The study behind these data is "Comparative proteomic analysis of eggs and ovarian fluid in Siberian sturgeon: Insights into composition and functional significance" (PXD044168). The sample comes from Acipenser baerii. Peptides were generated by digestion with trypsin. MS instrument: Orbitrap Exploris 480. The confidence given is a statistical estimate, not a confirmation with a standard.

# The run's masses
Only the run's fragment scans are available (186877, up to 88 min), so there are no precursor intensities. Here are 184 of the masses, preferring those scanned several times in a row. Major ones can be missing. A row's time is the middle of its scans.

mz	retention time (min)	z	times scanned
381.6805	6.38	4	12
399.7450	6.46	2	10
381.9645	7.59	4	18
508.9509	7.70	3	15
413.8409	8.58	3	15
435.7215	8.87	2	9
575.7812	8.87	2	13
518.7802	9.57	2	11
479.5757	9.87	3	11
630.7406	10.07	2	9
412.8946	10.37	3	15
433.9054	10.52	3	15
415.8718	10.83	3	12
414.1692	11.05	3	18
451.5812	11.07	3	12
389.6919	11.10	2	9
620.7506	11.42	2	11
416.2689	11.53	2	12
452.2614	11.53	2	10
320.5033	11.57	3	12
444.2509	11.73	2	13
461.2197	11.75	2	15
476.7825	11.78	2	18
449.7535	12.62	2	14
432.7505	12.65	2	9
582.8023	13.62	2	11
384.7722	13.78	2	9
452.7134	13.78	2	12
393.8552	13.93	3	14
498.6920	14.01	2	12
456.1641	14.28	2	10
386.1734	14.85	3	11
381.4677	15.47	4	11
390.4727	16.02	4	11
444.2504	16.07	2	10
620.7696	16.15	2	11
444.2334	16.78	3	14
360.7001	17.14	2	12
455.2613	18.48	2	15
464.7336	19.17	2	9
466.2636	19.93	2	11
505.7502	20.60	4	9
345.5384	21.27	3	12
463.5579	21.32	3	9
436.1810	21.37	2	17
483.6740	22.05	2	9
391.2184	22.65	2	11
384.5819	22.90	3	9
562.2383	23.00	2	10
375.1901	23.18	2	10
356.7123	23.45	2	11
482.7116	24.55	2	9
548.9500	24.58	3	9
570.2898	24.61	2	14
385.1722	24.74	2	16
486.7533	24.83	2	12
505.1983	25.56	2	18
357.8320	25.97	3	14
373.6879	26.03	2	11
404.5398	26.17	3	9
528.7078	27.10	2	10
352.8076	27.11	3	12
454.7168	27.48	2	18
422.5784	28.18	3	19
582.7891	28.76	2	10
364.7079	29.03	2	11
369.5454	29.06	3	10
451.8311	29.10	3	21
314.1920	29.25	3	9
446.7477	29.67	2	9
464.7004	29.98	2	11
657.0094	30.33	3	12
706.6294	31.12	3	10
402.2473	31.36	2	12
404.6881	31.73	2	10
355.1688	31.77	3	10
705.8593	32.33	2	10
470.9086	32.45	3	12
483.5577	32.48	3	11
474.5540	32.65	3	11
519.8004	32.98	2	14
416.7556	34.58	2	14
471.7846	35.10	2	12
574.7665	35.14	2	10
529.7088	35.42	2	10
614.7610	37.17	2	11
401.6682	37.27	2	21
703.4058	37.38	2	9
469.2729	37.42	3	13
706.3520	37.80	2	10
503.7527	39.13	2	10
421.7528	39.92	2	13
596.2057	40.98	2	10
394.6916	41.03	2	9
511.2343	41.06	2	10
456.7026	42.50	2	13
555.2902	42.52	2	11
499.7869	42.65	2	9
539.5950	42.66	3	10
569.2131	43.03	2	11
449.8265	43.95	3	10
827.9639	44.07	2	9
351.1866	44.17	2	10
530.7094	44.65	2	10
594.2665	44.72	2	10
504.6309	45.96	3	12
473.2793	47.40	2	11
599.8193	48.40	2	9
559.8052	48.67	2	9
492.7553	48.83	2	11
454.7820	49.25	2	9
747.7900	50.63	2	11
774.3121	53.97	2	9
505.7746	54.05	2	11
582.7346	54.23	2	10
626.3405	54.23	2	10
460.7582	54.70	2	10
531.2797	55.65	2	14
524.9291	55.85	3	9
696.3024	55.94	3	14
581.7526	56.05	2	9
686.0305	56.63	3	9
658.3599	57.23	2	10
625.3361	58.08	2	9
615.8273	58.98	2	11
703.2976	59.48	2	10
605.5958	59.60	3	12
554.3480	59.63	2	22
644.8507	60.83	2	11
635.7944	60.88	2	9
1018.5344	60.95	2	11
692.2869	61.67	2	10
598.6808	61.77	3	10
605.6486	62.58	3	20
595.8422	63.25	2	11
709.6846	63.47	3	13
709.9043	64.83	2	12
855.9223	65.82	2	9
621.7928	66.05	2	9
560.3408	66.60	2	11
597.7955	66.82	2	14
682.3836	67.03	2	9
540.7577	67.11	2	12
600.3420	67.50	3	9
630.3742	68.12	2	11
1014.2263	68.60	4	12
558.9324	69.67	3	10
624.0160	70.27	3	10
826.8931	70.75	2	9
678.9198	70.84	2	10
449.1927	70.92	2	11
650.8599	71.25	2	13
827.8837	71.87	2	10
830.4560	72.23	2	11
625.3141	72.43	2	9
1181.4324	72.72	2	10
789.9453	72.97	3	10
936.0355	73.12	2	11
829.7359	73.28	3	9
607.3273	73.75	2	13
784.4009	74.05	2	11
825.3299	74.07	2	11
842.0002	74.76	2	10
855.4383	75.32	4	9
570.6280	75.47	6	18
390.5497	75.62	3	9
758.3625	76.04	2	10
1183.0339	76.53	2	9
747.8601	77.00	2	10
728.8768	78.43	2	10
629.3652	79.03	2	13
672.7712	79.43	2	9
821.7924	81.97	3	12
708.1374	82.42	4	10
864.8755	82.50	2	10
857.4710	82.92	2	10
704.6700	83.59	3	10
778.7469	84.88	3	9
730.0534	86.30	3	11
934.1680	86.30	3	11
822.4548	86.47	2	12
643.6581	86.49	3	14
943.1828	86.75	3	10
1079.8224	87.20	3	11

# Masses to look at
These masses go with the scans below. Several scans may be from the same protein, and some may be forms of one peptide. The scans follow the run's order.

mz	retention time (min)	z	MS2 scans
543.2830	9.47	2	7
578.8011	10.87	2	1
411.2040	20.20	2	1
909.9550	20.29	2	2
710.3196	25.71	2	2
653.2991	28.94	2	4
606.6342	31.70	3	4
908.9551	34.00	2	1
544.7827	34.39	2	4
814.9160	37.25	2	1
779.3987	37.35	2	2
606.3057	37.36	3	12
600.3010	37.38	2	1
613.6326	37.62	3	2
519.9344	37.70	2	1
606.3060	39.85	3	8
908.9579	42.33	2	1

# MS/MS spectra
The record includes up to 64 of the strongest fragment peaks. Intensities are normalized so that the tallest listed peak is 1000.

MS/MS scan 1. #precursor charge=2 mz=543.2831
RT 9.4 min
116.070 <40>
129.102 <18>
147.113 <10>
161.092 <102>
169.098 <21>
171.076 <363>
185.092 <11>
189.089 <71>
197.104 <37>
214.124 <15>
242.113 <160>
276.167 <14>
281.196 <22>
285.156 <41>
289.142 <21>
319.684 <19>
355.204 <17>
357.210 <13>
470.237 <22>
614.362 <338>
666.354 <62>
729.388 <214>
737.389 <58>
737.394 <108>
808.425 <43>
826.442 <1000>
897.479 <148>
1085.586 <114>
Peak assignments:
| m/z | ion |
|---|---|
| 161.092 | y2 |
| 169.098 | AP internal |
| 171.076 | b2-H2O |
| 189.089 | b2 |
| 242.113 | b3-H2O |
| 357.210 | y4 |
| 470.237 | PDTR internal |
| 614.362 | y6 |
| 666.354 | PDTRPV internal |
| 729.388 | y7 |
| 808.425 | y8-H2O |
| 826.442 | y8 |
| 897.479 | y9 |
Peptide call: STAPDTRPVAA (0.99)
Source protein: Vitellogenin-like (AOXY_G13922, A0AAD8G1Q3, Acipenser oxyrinchus)

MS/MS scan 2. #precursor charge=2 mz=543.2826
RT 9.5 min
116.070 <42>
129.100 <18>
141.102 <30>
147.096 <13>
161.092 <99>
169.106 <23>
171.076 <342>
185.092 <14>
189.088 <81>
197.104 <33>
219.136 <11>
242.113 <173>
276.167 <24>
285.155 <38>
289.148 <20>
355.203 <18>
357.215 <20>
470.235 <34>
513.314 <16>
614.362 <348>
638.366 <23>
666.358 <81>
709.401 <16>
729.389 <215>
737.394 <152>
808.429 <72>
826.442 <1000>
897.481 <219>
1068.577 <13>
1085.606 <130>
Same precursor as scan 1 and at about the same time. Shared peaks include that scan's b2, y2, y4, y6, y7, y8 and y9.
Peak assignments:
| m/z | ion |
|---|---|
| 161.092 | y2 |
| 171.076 | b2-H2O |
| 189.088 | b2 |
| 242.113 | b3-H2O |
| 357.215 | y4 |
| 470.235 | PDTR internal |
| 513.314 | y5 |
| 614.362 | y6 |
| 666.358 | PDTRPV internal |
| 729.389 | y7 |
| 808.429 | y8-H2O |
| 826.442 | y8 |
| 897.481 | y9 |
Peptide call: STAPDTRPVAA (0.99)
Source protein: Vitellogenin-like (AOXY_G13922, A0AAD8G1Q3, Acipenser oxyrinchus)

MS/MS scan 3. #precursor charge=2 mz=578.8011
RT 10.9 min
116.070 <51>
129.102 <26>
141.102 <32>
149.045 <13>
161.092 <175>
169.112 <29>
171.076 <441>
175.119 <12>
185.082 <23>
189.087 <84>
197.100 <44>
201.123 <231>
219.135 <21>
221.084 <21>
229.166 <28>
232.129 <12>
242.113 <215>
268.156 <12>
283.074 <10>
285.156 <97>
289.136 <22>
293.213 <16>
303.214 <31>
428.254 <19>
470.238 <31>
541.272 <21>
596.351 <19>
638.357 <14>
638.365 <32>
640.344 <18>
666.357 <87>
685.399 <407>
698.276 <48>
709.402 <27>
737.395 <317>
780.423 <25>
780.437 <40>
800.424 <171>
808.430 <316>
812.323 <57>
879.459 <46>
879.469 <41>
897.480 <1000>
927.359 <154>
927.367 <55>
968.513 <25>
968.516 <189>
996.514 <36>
Compared with scan 1, the neutral mass is about 71.04 Da heavier. Shared peaks include that scan's b2 and y2. Moved by the same mass: that scan's y4 to 428.254 (y5 here), y6 to 685.399 (y7 here), y7 to 800.424 (y8 here), y8 to 897.480 (y9 here), y9 to 968.516 (y10 here).
Peak assignments:
| m/z | ion |
|---|---|
| 161.092 | y2 |
| 171.076 | b2-H2O |
| 189.087 | b2 |
| 232.129 | y3 |
| 242.113 | b3-H2O |
| 428.254 | y5 |
| 470.238 | PDTR internal |
| 666.357 | PDTRPV internal |
| 685.399 | y7 |
| 800.424 | y8 |
| 879.469 | y9-H2O |
| 897.480 | y9 |
| 968.516 | y10 |
| 996.514 | b10 |
Peptide call: STAPDTRPVAAA (0.99)
Source protein: Vitellogenin-like (AOXY_G13922, A0AAD8G1Q3, Acipenser oxyrinchus)

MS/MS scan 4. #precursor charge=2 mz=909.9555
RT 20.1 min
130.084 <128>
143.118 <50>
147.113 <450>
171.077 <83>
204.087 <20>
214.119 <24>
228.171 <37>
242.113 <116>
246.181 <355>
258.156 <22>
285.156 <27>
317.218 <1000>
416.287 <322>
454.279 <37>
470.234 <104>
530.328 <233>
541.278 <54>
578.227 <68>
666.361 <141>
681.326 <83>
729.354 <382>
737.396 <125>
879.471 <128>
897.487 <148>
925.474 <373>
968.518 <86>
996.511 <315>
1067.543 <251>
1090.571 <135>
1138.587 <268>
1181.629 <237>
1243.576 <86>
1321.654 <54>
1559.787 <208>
Peak assignments:
| m/z | ion |
|---|---|
| 130.084 | y1-NH3 |
| 147.113 | y1 |
| 171.077 | b2-H2O |
| 214.119 | NV internal |
| 228.171 | y2-H2O |
| 242.113 | b3-H2O |
| 246.181 | y2 |
| 258.156 | TR internal |
| 285.156 | NVA internal |
| 317.218 | y3 |
| 416.287 | y4 |
| 454.279 | TRPV internal |
| 470.234 | PDTR internal |
| 530.328 | y5 |
| 666.361 | PDTRPV internal |
| 681.326 | y6 |
| 729.354 | b7 |
| 925.474 | b9 |
| 968.518 | a10 |
| 996.511 | b10 |
| 1067.543 | b11 |
| 1138.587 | b12 |
| 1559.787 | y15 |
Peptide call: STAPDTRPVAAAC(+47.98)NVAVK (0.90)
Source protein: Vitellogenin-like (AOXY_G13922, A0AAD8G1Q3, Acipenser oxyrinchus)

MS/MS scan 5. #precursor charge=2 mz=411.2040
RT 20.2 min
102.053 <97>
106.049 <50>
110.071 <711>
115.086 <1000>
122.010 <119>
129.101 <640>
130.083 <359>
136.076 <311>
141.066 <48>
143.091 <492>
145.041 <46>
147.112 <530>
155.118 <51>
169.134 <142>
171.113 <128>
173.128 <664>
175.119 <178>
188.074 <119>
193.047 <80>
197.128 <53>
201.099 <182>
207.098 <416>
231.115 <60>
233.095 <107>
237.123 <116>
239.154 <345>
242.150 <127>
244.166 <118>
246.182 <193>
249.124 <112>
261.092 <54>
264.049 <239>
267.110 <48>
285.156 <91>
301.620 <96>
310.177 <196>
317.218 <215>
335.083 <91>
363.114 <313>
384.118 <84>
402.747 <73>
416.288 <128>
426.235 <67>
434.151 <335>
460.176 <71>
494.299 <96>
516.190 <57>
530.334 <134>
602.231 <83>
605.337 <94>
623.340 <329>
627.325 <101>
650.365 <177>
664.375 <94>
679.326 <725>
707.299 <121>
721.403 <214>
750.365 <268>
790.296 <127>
Against scan 4, the neutral mass is about 997.50 Da lighter. The peaks in common include that scan's y1, y2, y3, y4 and y5.
Peak assignments:
| m/z | ion |
|---|---|
| 115.086 | a2 |
| 129.101 | y1-H2O |
| 147.112 | y1 |
| 246.182 | y2 |
| 285.156 | NVA internal |
| 317.218 | y3 |
| 335.083 | AC(+45.99)N internal |
| 363.114 | C(+45.99)NV internal |
| 416.288 | y4 |
| 434.151 | AC(+45.99)NV internal |
| 530.334 | y5 |
| 679.326 | y6 |
| 750.365 | y7 |
Peptide call: AAC(+45.99)NVAVK (0.99)
Source protein: Vitellogenin-like (AOXY_G13922, A0AAD8G1Q3, Acipenser oxyrinchus)

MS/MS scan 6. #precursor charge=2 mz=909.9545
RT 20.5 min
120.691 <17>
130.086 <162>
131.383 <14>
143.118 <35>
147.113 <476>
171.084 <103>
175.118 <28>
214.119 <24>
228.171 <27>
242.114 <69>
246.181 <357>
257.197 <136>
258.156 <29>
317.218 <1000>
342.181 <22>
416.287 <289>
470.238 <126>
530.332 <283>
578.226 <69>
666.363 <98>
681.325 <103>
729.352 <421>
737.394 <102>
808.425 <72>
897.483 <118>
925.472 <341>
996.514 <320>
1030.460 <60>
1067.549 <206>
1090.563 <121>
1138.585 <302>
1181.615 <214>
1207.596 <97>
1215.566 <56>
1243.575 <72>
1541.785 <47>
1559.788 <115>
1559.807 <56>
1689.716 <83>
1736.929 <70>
Same precursor as scan 4 and at about the same time. Shared peaks include scan 4's b12, y1, y2, y3, y4, y5, y6 and y15.
Peak assignments:
| m/z | ion |
|---|---|
| 130.086 | y1-NH3 |
| 147.113 | y1 |
| 214.119 | NV internal |
| 228.171 | y2-H2O |
| 242.114 | b3-H2O |
| 246.181 | y2 |
| 258.156 | TR internal |
| 317.218 | y3 |
| 416.287 | y4 |
| 470.238 | PDTR internal |
| 530.332 | y5 |
| 681.325 | y6 |
| 729.352 | b7 |
| 897.483 | a9 |
| 925.472 | b9 |
| 996.514 | b10 |
| 1067.549 | b11 |
| 1090.563 | y11 |
| 1138.585 | b12 |
| 1541.785 | y15-H2O |
| 1559.788 | y15 |
Peptide call: STAPDTRPVAAAC(+47.98)NVAVK (0.90)
Source protein: Vitellogenin-like (AOXY_G13922, A0AAD8G1Q3, Acipenser oxyrinchus)

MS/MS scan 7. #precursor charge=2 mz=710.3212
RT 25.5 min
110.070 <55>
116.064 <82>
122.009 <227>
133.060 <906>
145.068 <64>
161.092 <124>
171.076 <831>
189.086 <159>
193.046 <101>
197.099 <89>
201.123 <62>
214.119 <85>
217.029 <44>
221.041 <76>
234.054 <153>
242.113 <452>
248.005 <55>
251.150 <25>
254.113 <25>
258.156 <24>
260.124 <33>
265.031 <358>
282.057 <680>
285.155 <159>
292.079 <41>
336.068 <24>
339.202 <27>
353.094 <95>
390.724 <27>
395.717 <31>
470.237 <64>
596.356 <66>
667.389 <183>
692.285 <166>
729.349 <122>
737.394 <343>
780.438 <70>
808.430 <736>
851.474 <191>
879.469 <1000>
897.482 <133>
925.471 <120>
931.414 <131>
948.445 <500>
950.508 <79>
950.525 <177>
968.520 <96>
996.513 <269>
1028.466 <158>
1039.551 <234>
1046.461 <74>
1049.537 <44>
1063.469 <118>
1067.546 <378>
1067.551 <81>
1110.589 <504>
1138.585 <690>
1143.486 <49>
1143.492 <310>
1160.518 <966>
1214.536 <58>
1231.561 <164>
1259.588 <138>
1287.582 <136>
Against scan 3, this peptide measures about 263.04 Da heavier. Recurring here: scan 3's b2 and b10. Shifted by that mass: that scan's y7 to 948.445 (y9 here), y8 to 1063.469 (y10 here), y9 to 1160.518 (y11 here), y10 to 1231.561 (y12 here).
Peak assignments:
| m/z | ion |
|---|---|
| 133.060 | y1 |
| 161.092 | a2 |
| 171.076 | b2-H2O |
| 189.086 | b2 |
| 193.046 | AC(+45.99)-CO internal |
| 214.119 | AAA internal |
| 221.041 | AC(+45.99) internal |
| 242.113 | b3-H2O |
| 258.156 | TR internal |
| 260.124 | b3 |
| 265.031 | y2-NH3 |
| 282.057 | y2 |
| 292.079 | AAC(+45.99) internal |
| 336.068 | y3-NH3 |
| 339.202 | PVAA internal |
| 353.094 | y3 |
| 470.237 | PDTR internal |
| 729.349 | b7 |
| 897.482 | a9 |
| 925.471 | b9 |
| 931.414 | y9-NH3 |
| 948.445 | y9 |
| 968.520 | a10 |
| 996.513 | b10 |
| 1039.551 | a11 |
| 1049.537 | b11-H2O |
| 1063.469 | y10 |
| 1067.546 | b11 |
| 1110.589 | a12 |
| 1138.585 | b12 |
| 1143.492 | y11-NH3 |
| 1160.518 | y11 |
| 1214.536 | y12-NH3 |
| 1231.561 | y12 |
| 1259.588 | a13 |
| 1287.582 | b13 |
Peptide call: STAPDTRPVAAAC(+45.99)N (0.99)
Source protein: Vitellogenin-like (AOXY_G13922, A0AAD8G1Q3, Acipenser oxyrinchus)

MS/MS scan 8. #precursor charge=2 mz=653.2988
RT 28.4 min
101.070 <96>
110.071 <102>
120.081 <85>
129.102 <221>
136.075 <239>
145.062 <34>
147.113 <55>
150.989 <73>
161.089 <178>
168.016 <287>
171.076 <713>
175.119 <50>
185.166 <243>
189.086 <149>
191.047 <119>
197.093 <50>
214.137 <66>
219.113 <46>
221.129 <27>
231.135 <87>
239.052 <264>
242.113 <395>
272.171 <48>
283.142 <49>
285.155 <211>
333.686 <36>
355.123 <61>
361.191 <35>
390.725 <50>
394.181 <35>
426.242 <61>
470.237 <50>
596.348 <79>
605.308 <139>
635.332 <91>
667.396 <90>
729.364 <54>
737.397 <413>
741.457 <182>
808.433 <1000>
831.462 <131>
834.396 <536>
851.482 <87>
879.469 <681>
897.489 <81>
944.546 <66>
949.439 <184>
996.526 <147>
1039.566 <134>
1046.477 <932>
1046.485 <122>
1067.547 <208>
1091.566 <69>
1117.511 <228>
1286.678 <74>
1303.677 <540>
Compared with scan 7, this peptide measures about 114.04 Da lighter. Recurring here: scan 7's b2, b7, b10 and b11. Shifted by that mass: that scan's y2 to 168.016 (y1 here), y3 to 239.052 (y2 here), y9 to 834.396 (y8 here), y10 to 949.439 (y9 here), y11 to 1046.477 (y10 here).
Peak assignments:
| m/z | ion |
|---|---|
| 168.016 | y1 |
| 171.076 | b2-H2O |
| 189.086 | b2 |
| 239.052 | y2 |
| 242.113 | b3-H2O |
| 470.237 | PDTR internal |
| 729.364 | b7 |
| 834.396 | y8 |
| 949.439 | y9 |
| 996.526 | b10 |
| 1046.477 | y10 |
| 1067.547 | b11 |
| 1117.511 | y11 |
Peptide call: STAPDTRPVAAAC(+45.99) (0.99)
Source protein: Vitellogenin-like (AOXY_G13922, A0AAD8G1Q3, Acipenser oxyrinchus)

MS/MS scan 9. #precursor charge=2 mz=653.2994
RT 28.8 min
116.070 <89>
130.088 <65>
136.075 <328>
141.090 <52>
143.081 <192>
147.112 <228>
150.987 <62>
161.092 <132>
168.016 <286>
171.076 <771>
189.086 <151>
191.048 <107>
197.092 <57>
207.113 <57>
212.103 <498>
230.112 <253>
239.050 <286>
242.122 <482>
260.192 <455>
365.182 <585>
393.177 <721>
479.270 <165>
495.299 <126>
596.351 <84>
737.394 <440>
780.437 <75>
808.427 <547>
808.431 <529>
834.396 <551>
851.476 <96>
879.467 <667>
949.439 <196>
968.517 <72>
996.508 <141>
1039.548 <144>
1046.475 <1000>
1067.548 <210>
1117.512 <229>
Same precursor as scan 8 and at about the same time. Recurring here: that scan's b10, b11, y1, y2, y8, y9, y10 and y11.
Peak assignments:
| m/z | ion |
|---|---|
| 143.081 | AA internal |
| 161.092 | a2 |
| 168.016 | y1 |
| 171.076 | b2-H2O |
| 189.086 | b2 |
| 239.050 | y2 |
| 365.182 | b7++ |
| 834.396 | y8 |
| 949.439 | y9 |
| 968.517 | a10 |
| 996.508 | b10 |
| 1039.548 | a11 |
| 1046.475 | y10 |
| 1067.548 | b11 |
| 1117.512 | y11 |
Peptide call: STAPDTRPVAAAC(+45.99) (0.99)
Source protein: Vitellogenin-like (AOXY_G13922, A0AAD8G1Q3, Acipenser oxyrinchus)

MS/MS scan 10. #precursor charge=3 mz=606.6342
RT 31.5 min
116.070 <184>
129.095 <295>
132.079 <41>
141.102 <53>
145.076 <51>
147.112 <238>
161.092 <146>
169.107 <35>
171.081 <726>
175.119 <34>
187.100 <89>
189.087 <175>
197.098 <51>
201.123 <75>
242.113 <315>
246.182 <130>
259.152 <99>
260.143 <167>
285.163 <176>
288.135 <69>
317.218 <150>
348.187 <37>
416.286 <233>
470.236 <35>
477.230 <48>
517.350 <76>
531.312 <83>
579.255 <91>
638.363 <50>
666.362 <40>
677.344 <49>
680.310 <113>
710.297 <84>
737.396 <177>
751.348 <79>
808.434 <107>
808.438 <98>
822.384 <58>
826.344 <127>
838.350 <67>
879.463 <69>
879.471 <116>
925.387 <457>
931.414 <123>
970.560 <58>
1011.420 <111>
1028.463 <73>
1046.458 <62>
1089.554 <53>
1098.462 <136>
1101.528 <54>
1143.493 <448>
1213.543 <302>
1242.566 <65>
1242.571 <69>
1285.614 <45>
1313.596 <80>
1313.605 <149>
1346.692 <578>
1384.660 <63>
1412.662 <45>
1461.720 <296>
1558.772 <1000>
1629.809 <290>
Compared with scan 6, this peptide measures about 1.01 Da lighter. Shared peaks include scan 6's y1, y2, y3 and y4. Shifted by that mass: that scan's y6 to 680.310, y15 to 1558.772.
Peak assignments:
| m/z | ion |
|---|---|
| 147.112 | y1 |
| 161.092 | a2 |
| 189.087 | b2 |
| 242.113 | b3-H2O |
| 246.182 | y2 |
| 317.218 | y3 |
| 416.286 | y4 |
| 470.236 | PDTR internal |
| 531.312 | y5 |
| 680.310 | y6 |
| 751.348 | y7 |
| 822.384 | y8 |
| 1346.692 | y13 |
| 1461.720 | y14 |
| 1558.772 | y15 |
| 1629.809 | y16 |
Peptide call: STAPDTRPVAAAC(+45.99)N(+0.98)VAVK (0.99)
Source protein: Vitellogenin-like (AOXY_G13922, A0AAD8G1Q3, Acipenser oxyrinchus)

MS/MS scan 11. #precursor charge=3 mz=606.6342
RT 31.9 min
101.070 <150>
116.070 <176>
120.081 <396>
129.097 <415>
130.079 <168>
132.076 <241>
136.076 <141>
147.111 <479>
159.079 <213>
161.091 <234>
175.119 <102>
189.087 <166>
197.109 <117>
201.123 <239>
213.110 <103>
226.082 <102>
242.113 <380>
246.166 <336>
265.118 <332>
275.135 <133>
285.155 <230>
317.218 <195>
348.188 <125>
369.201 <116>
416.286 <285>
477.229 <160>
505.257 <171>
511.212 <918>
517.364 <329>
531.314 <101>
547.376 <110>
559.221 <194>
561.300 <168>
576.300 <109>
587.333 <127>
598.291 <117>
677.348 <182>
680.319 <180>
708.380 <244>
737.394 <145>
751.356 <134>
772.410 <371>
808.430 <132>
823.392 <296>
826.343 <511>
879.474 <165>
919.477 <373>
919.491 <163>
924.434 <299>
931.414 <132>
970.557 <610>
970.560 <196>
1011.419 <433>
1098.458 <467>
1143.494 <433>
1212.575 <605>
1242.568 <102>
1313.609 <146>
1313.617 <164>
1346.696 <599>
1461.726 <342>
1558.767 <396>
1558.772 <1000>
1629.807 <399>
Same precursor as scan 10 and at about the same time. Shared peaks include scan 10's y3, y4, y5, y7, y13, y14, y15 and y16.
Peak assignments:
| m/z | ion |
|---|---|
| 147.111 | y1 |
| 161.091 | a2 |
| 189.087 | b2 |
| 242.113 | b3-H2O |
| 317.218 | y3 |
| 416.286 | y4 |
| 531.314 | y5 |
| 751.356 | y7 |
| 1346.696 | y13 |
| 1461.726 | y14 |
| 1558.772 | y15 |
| 1629.807 | y16 |
Peptide call: STAPDTRPVAAAC(+45.99)N(+0.98)VAVK (0.99)
Source protein: Vitellogenin-like (AOXY_G13922, A0AAD8G1Q3, Acipenser oxyrinchus)

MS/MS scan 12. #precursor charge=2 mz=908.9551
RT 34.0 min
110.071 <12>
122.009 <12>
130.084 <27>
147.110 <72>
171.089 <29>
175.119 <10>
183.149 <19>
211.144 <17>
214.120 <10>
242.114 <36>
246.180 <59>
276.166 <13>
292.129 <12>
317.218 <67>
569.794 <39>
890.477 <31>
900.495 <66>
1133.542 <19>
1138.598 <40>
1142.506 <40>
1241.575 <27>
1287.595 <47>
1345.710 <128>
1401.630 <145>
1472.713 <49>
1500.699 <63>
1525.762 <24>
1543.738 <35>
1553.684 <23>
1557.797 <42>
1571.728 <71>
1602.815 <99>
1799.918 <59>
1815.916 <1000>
Compared with scan 10, this peptide measures about 0.99 Da lighter. Shared peaks include that scan's y1, y2 and y3. Shifted by that mass: that scan's y13 to 1345.710, y15 to 1557.797.
Peak assignments:
| m/z | ion |
|---|---|
| 130.084 | y1-NH3 |
| 147.110 | y1 |
| 214.120 | AAA internal |
| 242.114 | b3-H2O |
| 246.180 | y2 |
| 317.218 | y3 |
| 569.794 | b12++ |
| 1138.598 | b12 |
| 1287.595 | b13 |
| 1345.710 | y13 |
| 1401.630 | b14 |
| 1500.699 | b15 |
| 1543.738 | a16 |
| 1557.797 | y15 |
| 1571.728 | b16 |
Peptide call: STAPDTRPVAAAC(+45.99)NVAVK (0.90)
Source protein: Vitellogenin-like (AOXY_G13922, A0AAD8G1Q3, Acipenser oxyrinchus)

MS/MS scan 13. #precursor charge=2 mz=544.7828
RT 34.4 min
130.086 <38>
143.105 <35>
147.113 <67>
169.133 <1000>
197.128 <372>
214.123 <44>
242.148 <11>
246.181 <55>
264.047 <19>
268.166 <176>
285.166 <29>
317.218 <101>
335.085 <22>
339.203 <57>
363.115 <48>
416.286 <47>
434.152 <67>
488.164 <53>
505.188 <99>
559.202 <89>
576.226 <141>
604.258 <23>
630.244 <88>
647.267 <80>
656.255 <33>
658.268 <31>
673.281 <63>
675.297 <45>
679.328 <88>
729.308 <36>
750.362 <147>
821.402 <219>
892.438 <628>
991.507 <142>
Compared with scan 5, the neutral mass is about 267.16 Da heavier. Shared peaks include that scan's y1, y2, y3, y4, y6 and y7.
Peak assignments:
| m/z | ion |
|---|---|
| 130.086 | y1-NH3 |
| 147.113 | y1 |
| 169.133 | a2 |
| 197.128 | b2 |
| 242.148 | VAA internal |
| 246.181 | y2 |
| 264.047 | C(+45.99)N internal |
| 268.166 | b3 |
| 317.218 | y3 |
| 335.085 | AC(+45.99)N internal |
| 339.203 | b4 |
| 363.115 | C(+45.99)NV internal |
| 416.286 | y4 |
| 434.152 | AC(+45.99)NV internal |
| 656.255 | b7-NH3 |
| 673.281 | b7 |
| 679.328 | y6 |
| 750.362 | y7 |
| 821.402 | y8 |
| 892.438 | y9 |
| 991.507 | y10 |
Peptide call: PVAAAC(+45.99)NVAVK (0.99)
Source protein: Vitellogenin-like (AOXY_G13922, A0AAD8G1Q3, Acipenser oxyrinchus)

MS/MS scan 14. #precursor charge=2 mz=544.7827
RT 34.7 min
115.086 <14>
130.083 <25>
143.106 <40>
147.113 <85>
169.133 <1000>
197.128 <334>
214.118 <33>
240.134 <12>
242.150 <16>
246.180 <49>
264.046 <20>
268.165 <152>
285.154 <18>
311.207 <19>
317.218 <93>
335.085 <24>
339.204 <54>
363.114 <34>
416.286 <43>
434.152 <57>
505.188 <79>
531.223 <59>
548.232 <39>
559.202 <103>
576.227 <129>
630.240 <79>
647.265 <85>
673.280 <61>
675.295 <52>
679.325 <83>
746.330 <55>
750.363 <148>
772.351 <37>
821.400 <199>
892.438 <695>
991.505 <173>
The same precursor as scan 13 and at about the same time. Shared peaks include that scan's y2, y3, y4, y6, y7, y8, y9 and y10.
Peak assignments:
| m/z | ion |
|---|---|
| 147.113 | y1 |
| 169.133 | a2 |
| 197.128 | b2 |
| 214.118 | NV internal |
| 242.150 | VAA internal |
| 246.180 | y2 |
| 264.046 | C(+45.99)N internal |
| 268.165 | b3 |
| 285.154 | NVA internal |
| 311.207 | a4 |
| 317.218 | y3 |
| 335.085 | AC(+45.99)N internal |
| 339.204 | b4 |
| 363.114 | C(+45.99)NV internal |
| 416.286 | y4 |
| 434.152 | AC(+45.99)NV internal |
| 673.280 | b7 |
| 679.325 | y6 |
| 750.363 | y7 |
| 772.351 | b8 |
| 821.400 | y8 |
| 892.438 | y9 |
| 991.505 | y10 |
Peptide call: PVAAAC(+45.99)NVAVK (0.99)
Source protein: Vitellogenin-like (AOXY_G13922, A0AAD8G1Q3, Acipenser oxyrinchus)

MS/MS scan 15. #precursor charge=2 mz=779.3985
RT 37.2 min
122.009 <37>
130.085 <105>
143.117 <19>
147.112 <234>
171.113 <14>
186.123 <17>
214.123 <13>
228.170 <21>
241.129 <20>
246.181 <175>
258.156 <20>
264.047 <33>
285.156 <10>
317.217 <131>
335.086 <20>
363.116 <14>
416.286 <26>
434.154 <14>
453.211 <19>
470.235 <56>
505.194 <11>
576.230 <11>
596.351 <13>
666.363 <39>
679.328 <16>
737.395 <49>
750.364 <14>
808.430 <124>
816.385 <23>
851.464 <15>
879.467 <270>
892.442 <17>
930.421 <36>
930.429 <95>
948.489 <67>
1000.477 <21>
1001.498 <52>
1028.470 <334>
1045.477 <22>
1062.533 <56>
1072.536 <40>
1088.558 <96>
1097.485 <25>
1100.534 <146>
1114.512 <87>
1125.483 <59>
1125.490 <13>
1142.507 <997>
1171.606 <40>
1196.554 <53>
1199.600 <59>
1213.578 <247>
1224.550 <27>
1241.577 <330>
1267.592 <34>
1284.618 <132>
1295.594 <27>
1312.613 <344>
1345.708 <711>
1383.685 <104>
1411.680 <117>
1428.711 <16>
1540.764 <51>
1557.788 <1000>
Relative to scan 12, the neutral mass is about 259.11 Da lighter. The peaks in common include scan 12's y1, y2, y3 and y13. Moved by the same mass: scan 12's b12 to 879.467 (b9 here), b13 to 1028.470 (b10 here), b14 to 1142.507 (b11 here), b15 to 1241.577 (b12 here), b16 to 1312.613 (b13 here).
Peak assignments:
| m/z | ion |
|---|---|
| 130.085 | y1-NH3 |
| 143.117 | VA-CO internal |
| 147.112 | y1 |
| 171.113 | VA internal |
| 228.170 | y2-H2O |
| 246.181 | y2 |
| 258.156 | TR internal |
| 264.047 | C(+45.99)N internal |
| 285.156 | NVA internal |
| 317.217 | y3 |
| 335.086 | AC(+45.99)N internal |
| 363.116 | C(+45.99)NV internal |
| 416.286 | y4 |
| 434.154 | AC(+45.99)NV internal |
| 453.211 | b4-NH3 |
| 470.235 | b4 |
| 679.328 | y6 |
| 737.395 | b7 |
| 750.364 | y7 |
| 808.430 | b8 |
| 879.467 | b9 |
| 892.442 | y9 |
| 1000.477 | a10 |
| 1028.470 | b10 |
| 1088.558 | y11 |
| 1114.512 | a11 |
| 1125.483 | b11-NH3 |
| 1142.507 | b11 |
| 1213.578 | a12 |
| 1224.550 | b12-NH3 |
| 1241.577 | b12 |
| 1284.618 | a13 |
| 1295.594 | b13-NH3 |
| 1312.613 | b13 |
| 1345.708 | y13 |
| 1383.685 | a14 |
| 1411.680 | b14 |
| 1557.788 | parent |
Peptide call: PDTRPVAAAC(+45.99)NVAVK (0.99)
Source protein: Vitellogenin-like (AOXY_G13922, A0AAD8G1Q3, Acipenser oxyrinchus)

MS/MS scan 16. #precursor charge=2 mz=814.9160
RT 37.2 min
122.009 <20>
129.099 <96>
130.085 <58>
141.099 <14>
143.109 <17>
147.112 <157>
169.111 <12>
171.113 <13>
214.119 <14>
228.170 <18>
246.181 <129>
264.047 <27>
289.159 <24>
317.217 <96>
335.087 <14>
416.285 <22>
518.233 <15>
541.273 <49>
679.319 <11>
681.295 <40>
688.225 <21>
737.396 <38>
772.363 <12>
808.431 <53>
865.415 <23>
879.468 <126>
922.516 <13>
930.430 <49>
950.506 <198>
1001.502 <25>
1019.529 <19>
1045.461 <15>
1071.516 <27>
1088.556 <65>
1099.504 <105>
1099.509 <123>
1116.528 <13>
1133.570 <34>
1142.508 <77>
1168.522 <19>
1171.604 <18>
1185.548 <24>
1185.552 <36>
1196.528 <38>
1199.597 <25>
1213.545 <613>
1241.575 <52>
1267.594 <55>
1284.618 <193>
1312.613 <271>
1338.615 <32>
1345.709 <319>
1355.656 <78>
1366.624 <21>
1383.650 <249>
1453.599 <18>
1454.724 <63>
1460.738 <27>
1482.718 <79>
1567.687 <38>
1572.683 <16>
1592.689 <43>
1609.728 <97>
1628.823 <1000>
Against scan 15, the neutral mass is about 71.04 Da heavier. Shared peaks include scan 15's y1, y2, y3, y4, y11 and y13. Moved by the same mass: scan 15's b4 to 541.273 (b5 here), b7 to 808.431 (b8 here), b8 to 879.468 (b9 here), b9 to 950.506 (b10 here), b10 to 1099.504 (b11 here).
Peak assignments:
| m/z | ion |
|---|---|
| 130.085 | y1-NH3 |
| 147.112 | y1 |
| 171.113 | VA internal |
| 214.119 | NV internal |
| 228.170 | y2-H2O |
| 246.181 | y2 |
| 264.047 | C(+45.99)N internal |
| 317.217 | y3 |
| 416.285 | y4 |
| 541.273 | b5 |
| 737.396 | b7 |
| 808.431 | b8 |
| 879.468 | b9 |
| 922.516 | a10 |
| 950.506 | b10 |
| 1088.556 | y11 |
| 1099.504 | b11 |
| 1185.548 | a12 |
| 1196.528 | b12-NH3 |
| 1213.545 | b12 |
| 1284.618 | a13 |
| 1312.613 | b13 |
| 1345.709 | y13 |
| 1355.656 | a14 |
| 1366.624 | b14-NH3 |
| 1383.650 | b14 |
| 1454.724 | a15 |
| 1460.738 | y14 |
| 1482.718 | b15 |
| 1628.823 | parent |
Peptide call: APDTRPVAAAC(+45.99)NVAVK (0.99)
Source protein: Vitellogenin-like (AOXY_G13922, A0AAD8G1Q3, Acipenser oxyrinchus)

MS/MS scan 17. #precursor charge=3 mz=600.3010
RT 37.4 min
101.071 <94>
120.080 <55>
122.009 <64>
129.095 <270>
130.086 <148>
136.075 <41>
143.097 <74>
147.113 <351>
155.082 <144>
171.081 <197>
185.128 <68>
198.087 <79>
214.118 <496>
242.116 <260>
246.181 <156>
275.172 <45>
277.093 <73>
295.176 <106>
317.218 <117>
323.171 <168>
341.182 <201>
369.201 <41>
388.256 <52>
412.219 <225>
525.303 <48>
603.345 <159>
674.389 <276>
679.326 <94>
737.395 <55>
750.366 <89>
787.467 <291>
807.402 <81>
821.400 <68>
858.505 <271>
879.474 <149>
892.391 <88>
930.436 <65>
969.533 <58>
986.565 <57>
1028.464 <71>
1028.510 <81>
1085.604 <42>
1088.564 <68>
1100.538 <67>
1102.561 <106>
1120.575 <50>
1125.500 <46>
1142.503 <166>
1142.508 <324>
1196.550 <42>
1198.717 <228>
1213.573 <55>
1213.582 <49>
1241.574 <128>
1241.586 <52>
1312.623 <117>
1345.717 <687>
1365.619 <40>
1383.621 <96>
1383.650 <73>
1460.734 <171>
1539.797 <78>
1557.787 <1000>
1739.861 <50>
Peak assignments:
| m/z | ion |
|---|---|
| 130.086 | y1-NH3 |
| 147.113 | y1 |
| 155.082 | T(-18.01)A internal |
| 214.118 | a3 |
| 242.116 | b3 |
| 246.181 | y2 |
| 317.218 | y3 |
| 679.326 | y6 |
| 750.366 | y7 |
| 821.400 | y8 |
| 1088.564 | y11 |
| 1102.561 | b12-H2O |
| 1120.575 | b12 |
| 1345.717 | y13 |
| 1383.621 | b14 |
| 1460.734 | y14 |
| 1557.787 | y15 |
Peptide call: ST(-18.01)APDTRPVAAAC(+45.99)NVAVK (0.45); S(-18.01)TAPDTRPVAAAC(+45.99)NVAVK (0.30); STAPD(-18.01)TRPVAAAC(+45.99)NVAVK (0.05)
The fragments leave the site open.
Source protein: Vitellogenin-like (AOXY_G13922, A0AAD8G1Q3, Acipenser oxyrinchus)

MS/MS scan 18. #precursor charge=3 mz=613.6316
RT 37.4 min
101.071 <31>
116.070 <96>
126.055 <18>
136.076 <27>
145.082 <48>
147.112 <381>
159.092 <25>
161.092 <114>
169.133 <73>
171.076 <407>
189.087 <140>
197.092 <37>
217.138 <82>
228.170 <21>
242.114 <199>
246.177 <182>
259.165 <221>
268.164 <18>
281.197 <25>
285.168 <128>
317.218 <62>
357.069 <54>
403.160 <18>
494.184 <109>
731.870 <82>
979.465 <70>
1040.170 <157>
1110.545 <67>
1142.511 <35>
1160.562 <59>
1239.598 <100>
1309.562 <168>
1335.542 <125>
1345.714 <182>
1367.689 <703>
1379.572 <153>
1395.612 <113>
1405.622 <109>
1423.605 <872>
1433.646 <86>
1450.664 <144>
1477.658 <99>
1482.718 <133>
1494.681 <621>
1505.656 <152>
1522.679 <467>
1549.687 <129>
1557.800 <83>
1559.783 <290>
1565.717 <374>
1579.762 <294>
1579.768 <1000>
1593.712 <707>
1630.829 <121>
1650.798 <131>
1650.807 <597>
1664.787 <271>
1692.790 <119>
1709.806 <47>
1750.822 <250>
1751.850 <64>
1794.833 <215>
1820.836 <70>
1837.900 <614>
Compared with scan 12, this peptide measures about 21.98 Da heavier. Recurring here: scan 12's y1, y3 and y13. Moved by the same mass: that scan's b12 to 1160.562, b13 to 1309.562, b14 to 1423.605, b15 to 1522.679, b16 to 1593.712.
Peak assignments:
| m/z | ion |
|---|---|
| 147.112 | y1 |
| 161.092 | a2 |
| 171.076 | b2-H2O |
| 189.087 | b2 |
| 228.170 | y2-H2O |
| 242.114 | b3-H2O |
| 268.164 | PVA internal |
| 317.218 | y3 |
| 494.184 | b5 |
| 1160.562 | b12 |
| 1309.562 | b13 |
| 1345.714 | y13 |
| 1395.612 | a14 |
| 1423.605 | b14 |
| 1482.718 | y14 |
| 1494.681 | a15 |
| 1505.656 | b15-NH3 |
| 1522.679 | b15 |
| 1565.717 | a16 |
| 1579.768 | y15 |
| 1593.712 | b16 |
| 1650.807 | y16 |
| 1664.787 | a17 |
| 1692.790 | b17 |
| 1751.850 | y17 |
Peptide call: STAPDTRPVAAAC(+45.99)NVAVK, carrying a sodium ion in place of a proton (+21.982 Da) at an undetermined site (0.90)
Source protein: Vitellogenin-like (AOXY_G13922, A0AAD8G1Q3, Acipenser oxyrinchus)

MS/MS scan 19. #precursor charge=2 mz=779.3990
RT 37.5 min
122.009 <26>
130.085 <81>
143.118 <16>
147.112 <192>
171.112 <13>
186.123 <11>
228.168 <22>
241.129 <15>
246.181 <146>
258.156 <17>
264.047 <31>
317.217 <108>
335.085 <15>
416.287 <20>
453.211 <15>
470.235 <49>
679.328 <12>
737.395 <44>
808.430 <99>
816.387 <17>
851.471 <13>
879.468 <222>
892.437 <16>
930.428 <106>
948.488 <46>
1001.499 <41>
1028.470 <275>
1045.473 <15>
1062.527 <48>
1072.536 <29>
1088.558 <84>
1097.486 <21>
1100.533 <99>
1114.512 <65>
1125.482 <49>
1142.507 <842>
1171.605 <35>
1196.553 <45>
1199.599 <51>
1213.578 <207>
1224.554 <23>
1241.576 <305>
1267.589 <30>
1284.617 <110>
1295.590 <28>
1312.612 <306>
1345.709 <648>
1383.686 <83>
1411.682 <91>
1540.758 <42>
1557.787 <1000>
The same precursor as scan 15 and at about the same time. The peaks in common include scan 15's y1, y2, y3, y4, y6, y9, y11 and y13.
Peak assignments:
| m/z | ion |
|---|---|
| 130.085 | y1-NH3 |
| 143.118 | VA-CO internal |
| 147.112 | y1 |
| 171.112 | VA internal |
| 246.181 | y2 |
| 258.156 | TR internal |
| 264.047 | C(+45.99)N internal |
| 317.217 | y3 |
| 335.085 | AC(+45.99)N internal |
| 416.287 | y4 |
| 453.211 | b4-NH3 |
| 470.235 | b4 |
| 679.328 | y6 |
| 737.395 | b7 |
| 808.430 | b8 |
| 851.471 | a9 |
| 879.468 | b9 |
| 892.437 | y9 |
| 1028.470 | b10 |
| 1088.558 | y11 |
| 1114.512 | a11 |
| 1125.482 | b11-NH3 |
| 1142.507 | b11 |
| 1213.578 | a12 |
| 1224.554 | b12-NH3 |
| 1241.576 | b12 |
| 1284.617 | a13 |
| 1295.590 | b13-NH3 |
| 1312.612 | b13 |
| 1345.709 | y13 |
| 1383.686 | a14 |
| 1411.682 | b14 |
| 1557.787 | parent |
Peptide call: PDTRPVAAAC(+45.99)NVAVK (0.99)
Source protein: Vitellogenin-like (AOXY_G13922, A0AAD8G1Q3, Acipenser oxyrinchus)

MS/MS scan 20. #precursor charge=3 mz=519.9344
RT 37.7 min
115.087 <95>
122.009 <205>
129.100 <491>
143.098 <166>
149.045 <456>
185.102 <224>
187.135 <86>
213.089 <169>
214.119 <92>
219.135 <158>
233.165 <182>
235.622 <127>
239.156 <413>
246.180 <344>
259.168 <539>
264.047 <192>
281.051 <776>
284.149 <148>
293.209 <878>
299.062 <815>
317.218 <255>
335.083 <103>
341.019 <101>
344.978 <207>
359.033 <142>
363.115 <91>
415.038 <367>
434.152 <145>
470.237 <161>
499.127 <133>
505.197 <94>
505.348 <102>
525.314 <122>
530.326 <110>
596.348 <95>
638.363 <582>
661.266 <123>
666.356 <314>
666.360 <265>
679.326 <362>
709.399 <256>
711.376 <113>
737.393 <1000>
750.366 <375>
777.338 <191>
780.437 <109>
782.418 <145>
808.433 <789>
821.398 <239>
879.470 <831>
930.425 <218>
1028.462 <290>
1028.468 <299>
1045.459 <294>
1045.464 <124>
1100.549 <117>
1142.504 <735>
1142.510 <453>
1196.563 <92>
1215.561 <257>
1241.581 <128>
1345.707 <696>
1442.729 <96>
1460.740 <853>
The same neutral mass as scan 15, at another charge. Shared peaks include scan 15's b10, b11, b12, y2, y3, y6, y7 and y13.
Peak assignments:
| m/z | ion |
|---|---|
| 213.089 | b2 |
| 214.119 | NV internal |
| 235.622 | b4++ |
| 246.180 | y2 |
| 264.047 | C(+45.99)N internal |
| 284.149 | b5++ |
| 317.218 | y3 |
| 335.083 | AC(+45.99)N internal |
| 363.115 | C(+45.99)NV internal |
| 434.152 | AC(+45.99)NV internal |
| 470.237 | b4 |
| 530.326 | y5 |
| 638.363 | a6 |
| 666.356 | b6 |
| 679.326 | y6 |
| 709.399 | a7 |
| 737.393 | b7 |
| 750.366 | y7 |
| 780.437 | a8 |
| 808.433 | b8 |
| 821.398 | y8 |
| 879.470 | b9 |
| 1028.468 | b10 |
| 1142.510 | b11 |
| 1241.581 | b12 |
| 1345.707 | y13 |
| 1442.729 | y14-H2O |
| 1460.740 | y14 |
Peptide call: PDTRPVAAAC(+45.99)NVAVK (0.99)
Source protein: Vitellogenin-like (AOXY_G13922, A0AAD8G1Q3, Acipenser oxyrinchus)

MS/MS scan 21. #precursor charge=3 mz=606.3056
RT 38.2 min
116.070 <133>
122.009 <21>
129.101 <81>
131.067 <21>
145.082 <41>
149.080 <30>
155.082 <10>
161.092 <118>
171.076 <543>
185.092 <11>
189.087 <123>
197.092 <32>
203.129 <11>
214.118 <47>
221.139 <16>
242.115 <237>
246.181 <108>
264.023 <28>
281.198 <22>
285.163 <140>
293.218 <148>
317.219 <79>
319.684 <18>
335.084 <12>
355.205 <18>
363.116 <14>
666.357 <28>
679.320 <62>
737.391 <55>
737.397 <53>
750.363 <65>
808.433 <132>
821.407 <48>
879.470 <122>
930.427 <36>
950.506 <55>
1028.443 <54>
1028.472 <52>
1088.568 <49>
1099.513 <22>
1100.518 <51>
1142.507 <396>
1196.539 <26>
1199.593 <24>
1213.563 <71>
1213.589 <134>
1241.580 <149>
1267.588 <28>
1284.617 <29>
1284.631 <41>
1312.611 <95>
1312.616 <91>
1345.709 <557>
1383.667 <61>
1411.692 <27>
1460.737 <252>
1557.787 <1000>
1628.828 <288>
Same neutral mass as scan 12, at another charge, but 4 min later. The peaks in common include scan 12's y2, y3, y13 and y15.
Peak assignments:
| m/z | ion |
|---|---|
| 129.101 | y1-H2O |
| 161.092 | a2 |
| 171.076 | b2-H2O |
| 189.087 | b2 |
| 214.118 | NV internal |
| 242.115 | b3-H2O |
| 246.181 | y2 |
| 317.219 | y3 |
| 335.084 | AC(+45.99)N internal |
| 363.116 | C(+45.99)NV internal |
| 666.357 | PDTRPV internal |
| 750.363 | y7 |
| 821.407 | y8 |
| 1088.568 | y11 |
| 1345.709 | y13 |
| 1460.737 | y14 |
| 1557.787 | y15 |
| 1628.828 | y16 |
Peptide call: STAPDTRPVAAAC(+45.99)NVAVK (0.99)
Source protein: Vitellogenin-like (AOXY_G13922, A0AAD8G1Q3, Acipenser oxyrinchus)

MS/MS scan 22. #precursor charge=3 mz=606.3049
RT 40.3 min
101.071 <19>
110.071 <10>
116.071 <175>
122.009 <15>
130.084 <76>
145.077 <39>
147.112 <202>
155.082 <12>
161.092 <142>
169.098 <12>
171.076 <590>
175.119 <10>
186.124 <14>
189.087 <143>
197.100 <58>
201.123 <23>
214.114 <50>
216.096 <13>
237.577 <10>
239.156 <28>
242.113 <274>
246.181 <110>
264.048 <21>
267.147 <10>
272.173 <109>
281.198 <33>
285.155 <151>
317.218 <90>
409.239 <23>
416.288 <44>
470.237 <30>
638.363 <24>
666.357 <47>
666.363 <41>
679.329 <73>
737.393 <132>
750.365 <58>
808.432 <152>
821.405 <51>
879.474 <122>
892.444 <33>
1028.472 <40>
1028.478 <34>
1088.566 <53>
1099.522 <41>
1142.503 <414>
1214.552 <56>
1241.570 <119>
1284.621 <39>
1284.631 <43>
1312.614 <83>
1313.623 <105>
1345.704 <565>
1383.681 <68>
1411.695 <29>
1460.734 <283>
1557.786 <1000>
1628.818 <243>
The same precursor as scan 21, but 2 min later. Shared peaks include that scan's y3, y7, y8, y11, y13, y14, y15 and y16.
Peak assignments:
| m/z | ion |
|---|---|
| 130.084 | y1-NH3 |
| 147.112 | y1 |
| 161.092 | a2 |
| 169.098 | AP internal |
| 171.076 | b2-H2O |
| 189.087 | b2 |
| 242.113 | b3-H2O |
| 246.181 | y2 |
| 264.048 | C(+45.99)N internal |
| 285.155 | NVA internal |
| 317.218 | y3 |
| 416.288 | y4 |
| 470.237 | PDTR internal |
| 666.357 | PDTRPV internal |
| 679.329 | y6 |
| 750.365 | y7 |
| 821.405 | y8 |
| 892.444 | y9 |
| 1088.566 | y11 |
| 1345.704 | y13 |
| 1460.734 | y14 |
| 1557.786 | y15 |
| 1628.818 | y16 |
Peptide call: STAPDTRPVAAAC(+45.99)NVAVK (0.99)
Source protein: Vitellogenin-like (AOXY_G13922, A0AAD8G1Q3, Acipenser oxyrinchus)

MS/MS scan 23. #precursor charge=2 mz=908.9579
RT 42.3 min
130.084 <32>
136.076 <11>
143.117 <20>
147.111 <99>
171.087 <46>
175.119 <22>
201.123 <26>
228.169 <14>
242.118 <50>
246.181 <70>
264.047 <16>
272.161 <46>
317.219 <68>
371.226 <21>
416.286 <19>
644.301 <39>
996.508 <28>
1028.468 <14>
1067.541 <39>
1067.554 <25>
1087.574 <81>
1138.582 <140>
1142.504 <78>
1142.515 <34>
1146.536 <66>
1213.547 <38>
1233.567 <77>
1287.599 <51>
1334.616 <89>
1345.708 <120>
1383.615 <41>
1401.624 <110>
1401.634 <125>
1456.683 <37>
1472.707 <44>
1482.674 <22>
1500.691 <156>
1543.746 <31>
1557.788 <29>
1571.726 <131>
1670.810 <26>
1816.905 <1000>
Same precursor as scan 12, but 8 min later. The peaks in common include scan 12's b14, b15, b16, y1, y2, y3, y13 and y15.
Peak assignments:
| m/z | ion |
|---|---|
| 130.084 | y1-NH3 |
| 147.111 | y1 |
| 228.169 | y2-H2O |
| 246.181 | y2 |
| 317.219 | y3 |
| 416.286 | y4 |
| 644.301 | b13++ |
| 996.508 | b10 |
| 1067.554 | b11 |
| 1138.582 | b12 |
| 1345.708 | y13 |
| 1383.615 | b14-H2O |
| 1401.624 | b14 |
| 1472.707 | a15 |
| 1482.674 | b15-H2O |
| 1500.691 | b15 |
| 1557.788 | y15 |
| 1571.726 | b16 |
| 1670.810 | b17 |
| 1816.905 | parent |
Peptide call: STAPDTRPVAAAC(+45.99)NVAVK (0.99)
Source protein: Vitellogenin-like (AOXY_G13922, A0AAD8G1Q3, Acipenser oxyrinchus)

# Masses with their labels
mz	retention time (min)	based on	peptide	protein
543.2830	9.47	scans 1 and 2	STAPDTRPVAA	Vitellogenin-like (A0AAD8G1Q3)
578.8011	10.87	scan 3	STAPDTRPVAAA	Vitellogenin-like (A0AAD8G1Q3)
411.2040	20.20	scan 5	AAC(+45.99)NVAVK	Vitellogenin-like (A0AAD8G1Q3)
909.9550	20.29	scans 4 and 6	STAPDTRPVAAAC(+47.98)NVAVK	Vitellogenin-like (A0AAD8G1Q3)
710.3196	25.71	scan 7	STAPDTRPVAAAC(+45.99)N	Vitellogenin-like (A0AAD8G1Q3)
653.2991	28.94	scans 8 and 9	STAPDTRPVAAAC(+45.99)	Vitellogenin-like (A0AAD8G1Q3)
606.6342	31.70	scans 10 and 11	STAPDTRPVAAAC(+45.99)N(+0.98)VAVK	Vitellogenin-like (A0AAD8G1Q3)
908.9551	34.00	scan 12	STAPDTRPVAAAC(+45.99)NVAVK	Vitellogenin-like (A0AAD8G1Q3)
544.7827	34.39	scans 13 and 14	PVAAAC(+45.99)NVAVK	Vitellogenin-like (A0AAD8G1Q3)
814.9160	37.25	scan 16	APDTRPVAAAC(+45.99)NVAVK	Vitellogenin-like (A0AAD8G1Q3)
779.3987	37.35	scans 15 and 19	PDTRPVAAAC(+45.99)NVAVK	Vitellogenin-like (A0AAD8G1Q3)
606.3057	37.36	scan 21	STAPDTRPVAAAC(+45.99)NVAVK	Vitellogenin-like (A0AAD8G1Q3)
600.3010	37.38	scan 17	ST(-18.01)APDTRPVAAAC(+45.99)NVAVK (site uncertain)	Vitellogenin-like (A0AAD8G1Q3)
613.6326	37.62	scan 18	STAPDTRPVAAAC(+45.99)NVAVK, carrying a sodium ion in place of a proton (+21.982 Da) at an undetermined site	Vitellogenin-like (A0AAD8G1Q3)
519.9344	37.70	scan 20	PDTRPVAAAC(+45.99)NVAVK	Vitellogenin-like (A0AAD8G1Q3)
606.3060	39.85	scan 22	STAPDTRPVAAAC(+45.99)NVAVK	Vitellogenin-like (A0AAD8G1Q3)
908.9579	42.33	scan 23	STAPDTRPVAAAC(+45.99)NVAVK	Vitellogenin-like (A0AAD8G1Q3)

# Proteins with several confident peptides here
- Scans 1, 2, 3, 4, 5, 6, 7, 8, 9, 10, 11, 12, 13, 14, 15, 16, 17, 18, 19, 20, 21, 22 and 23: 9 peptides of Vitellogenin-like (AOXY_G13922, A0AAD8G1Q3, Acipenser oxyrinchus). These scans cover residues 597-614 of its 1749 residues.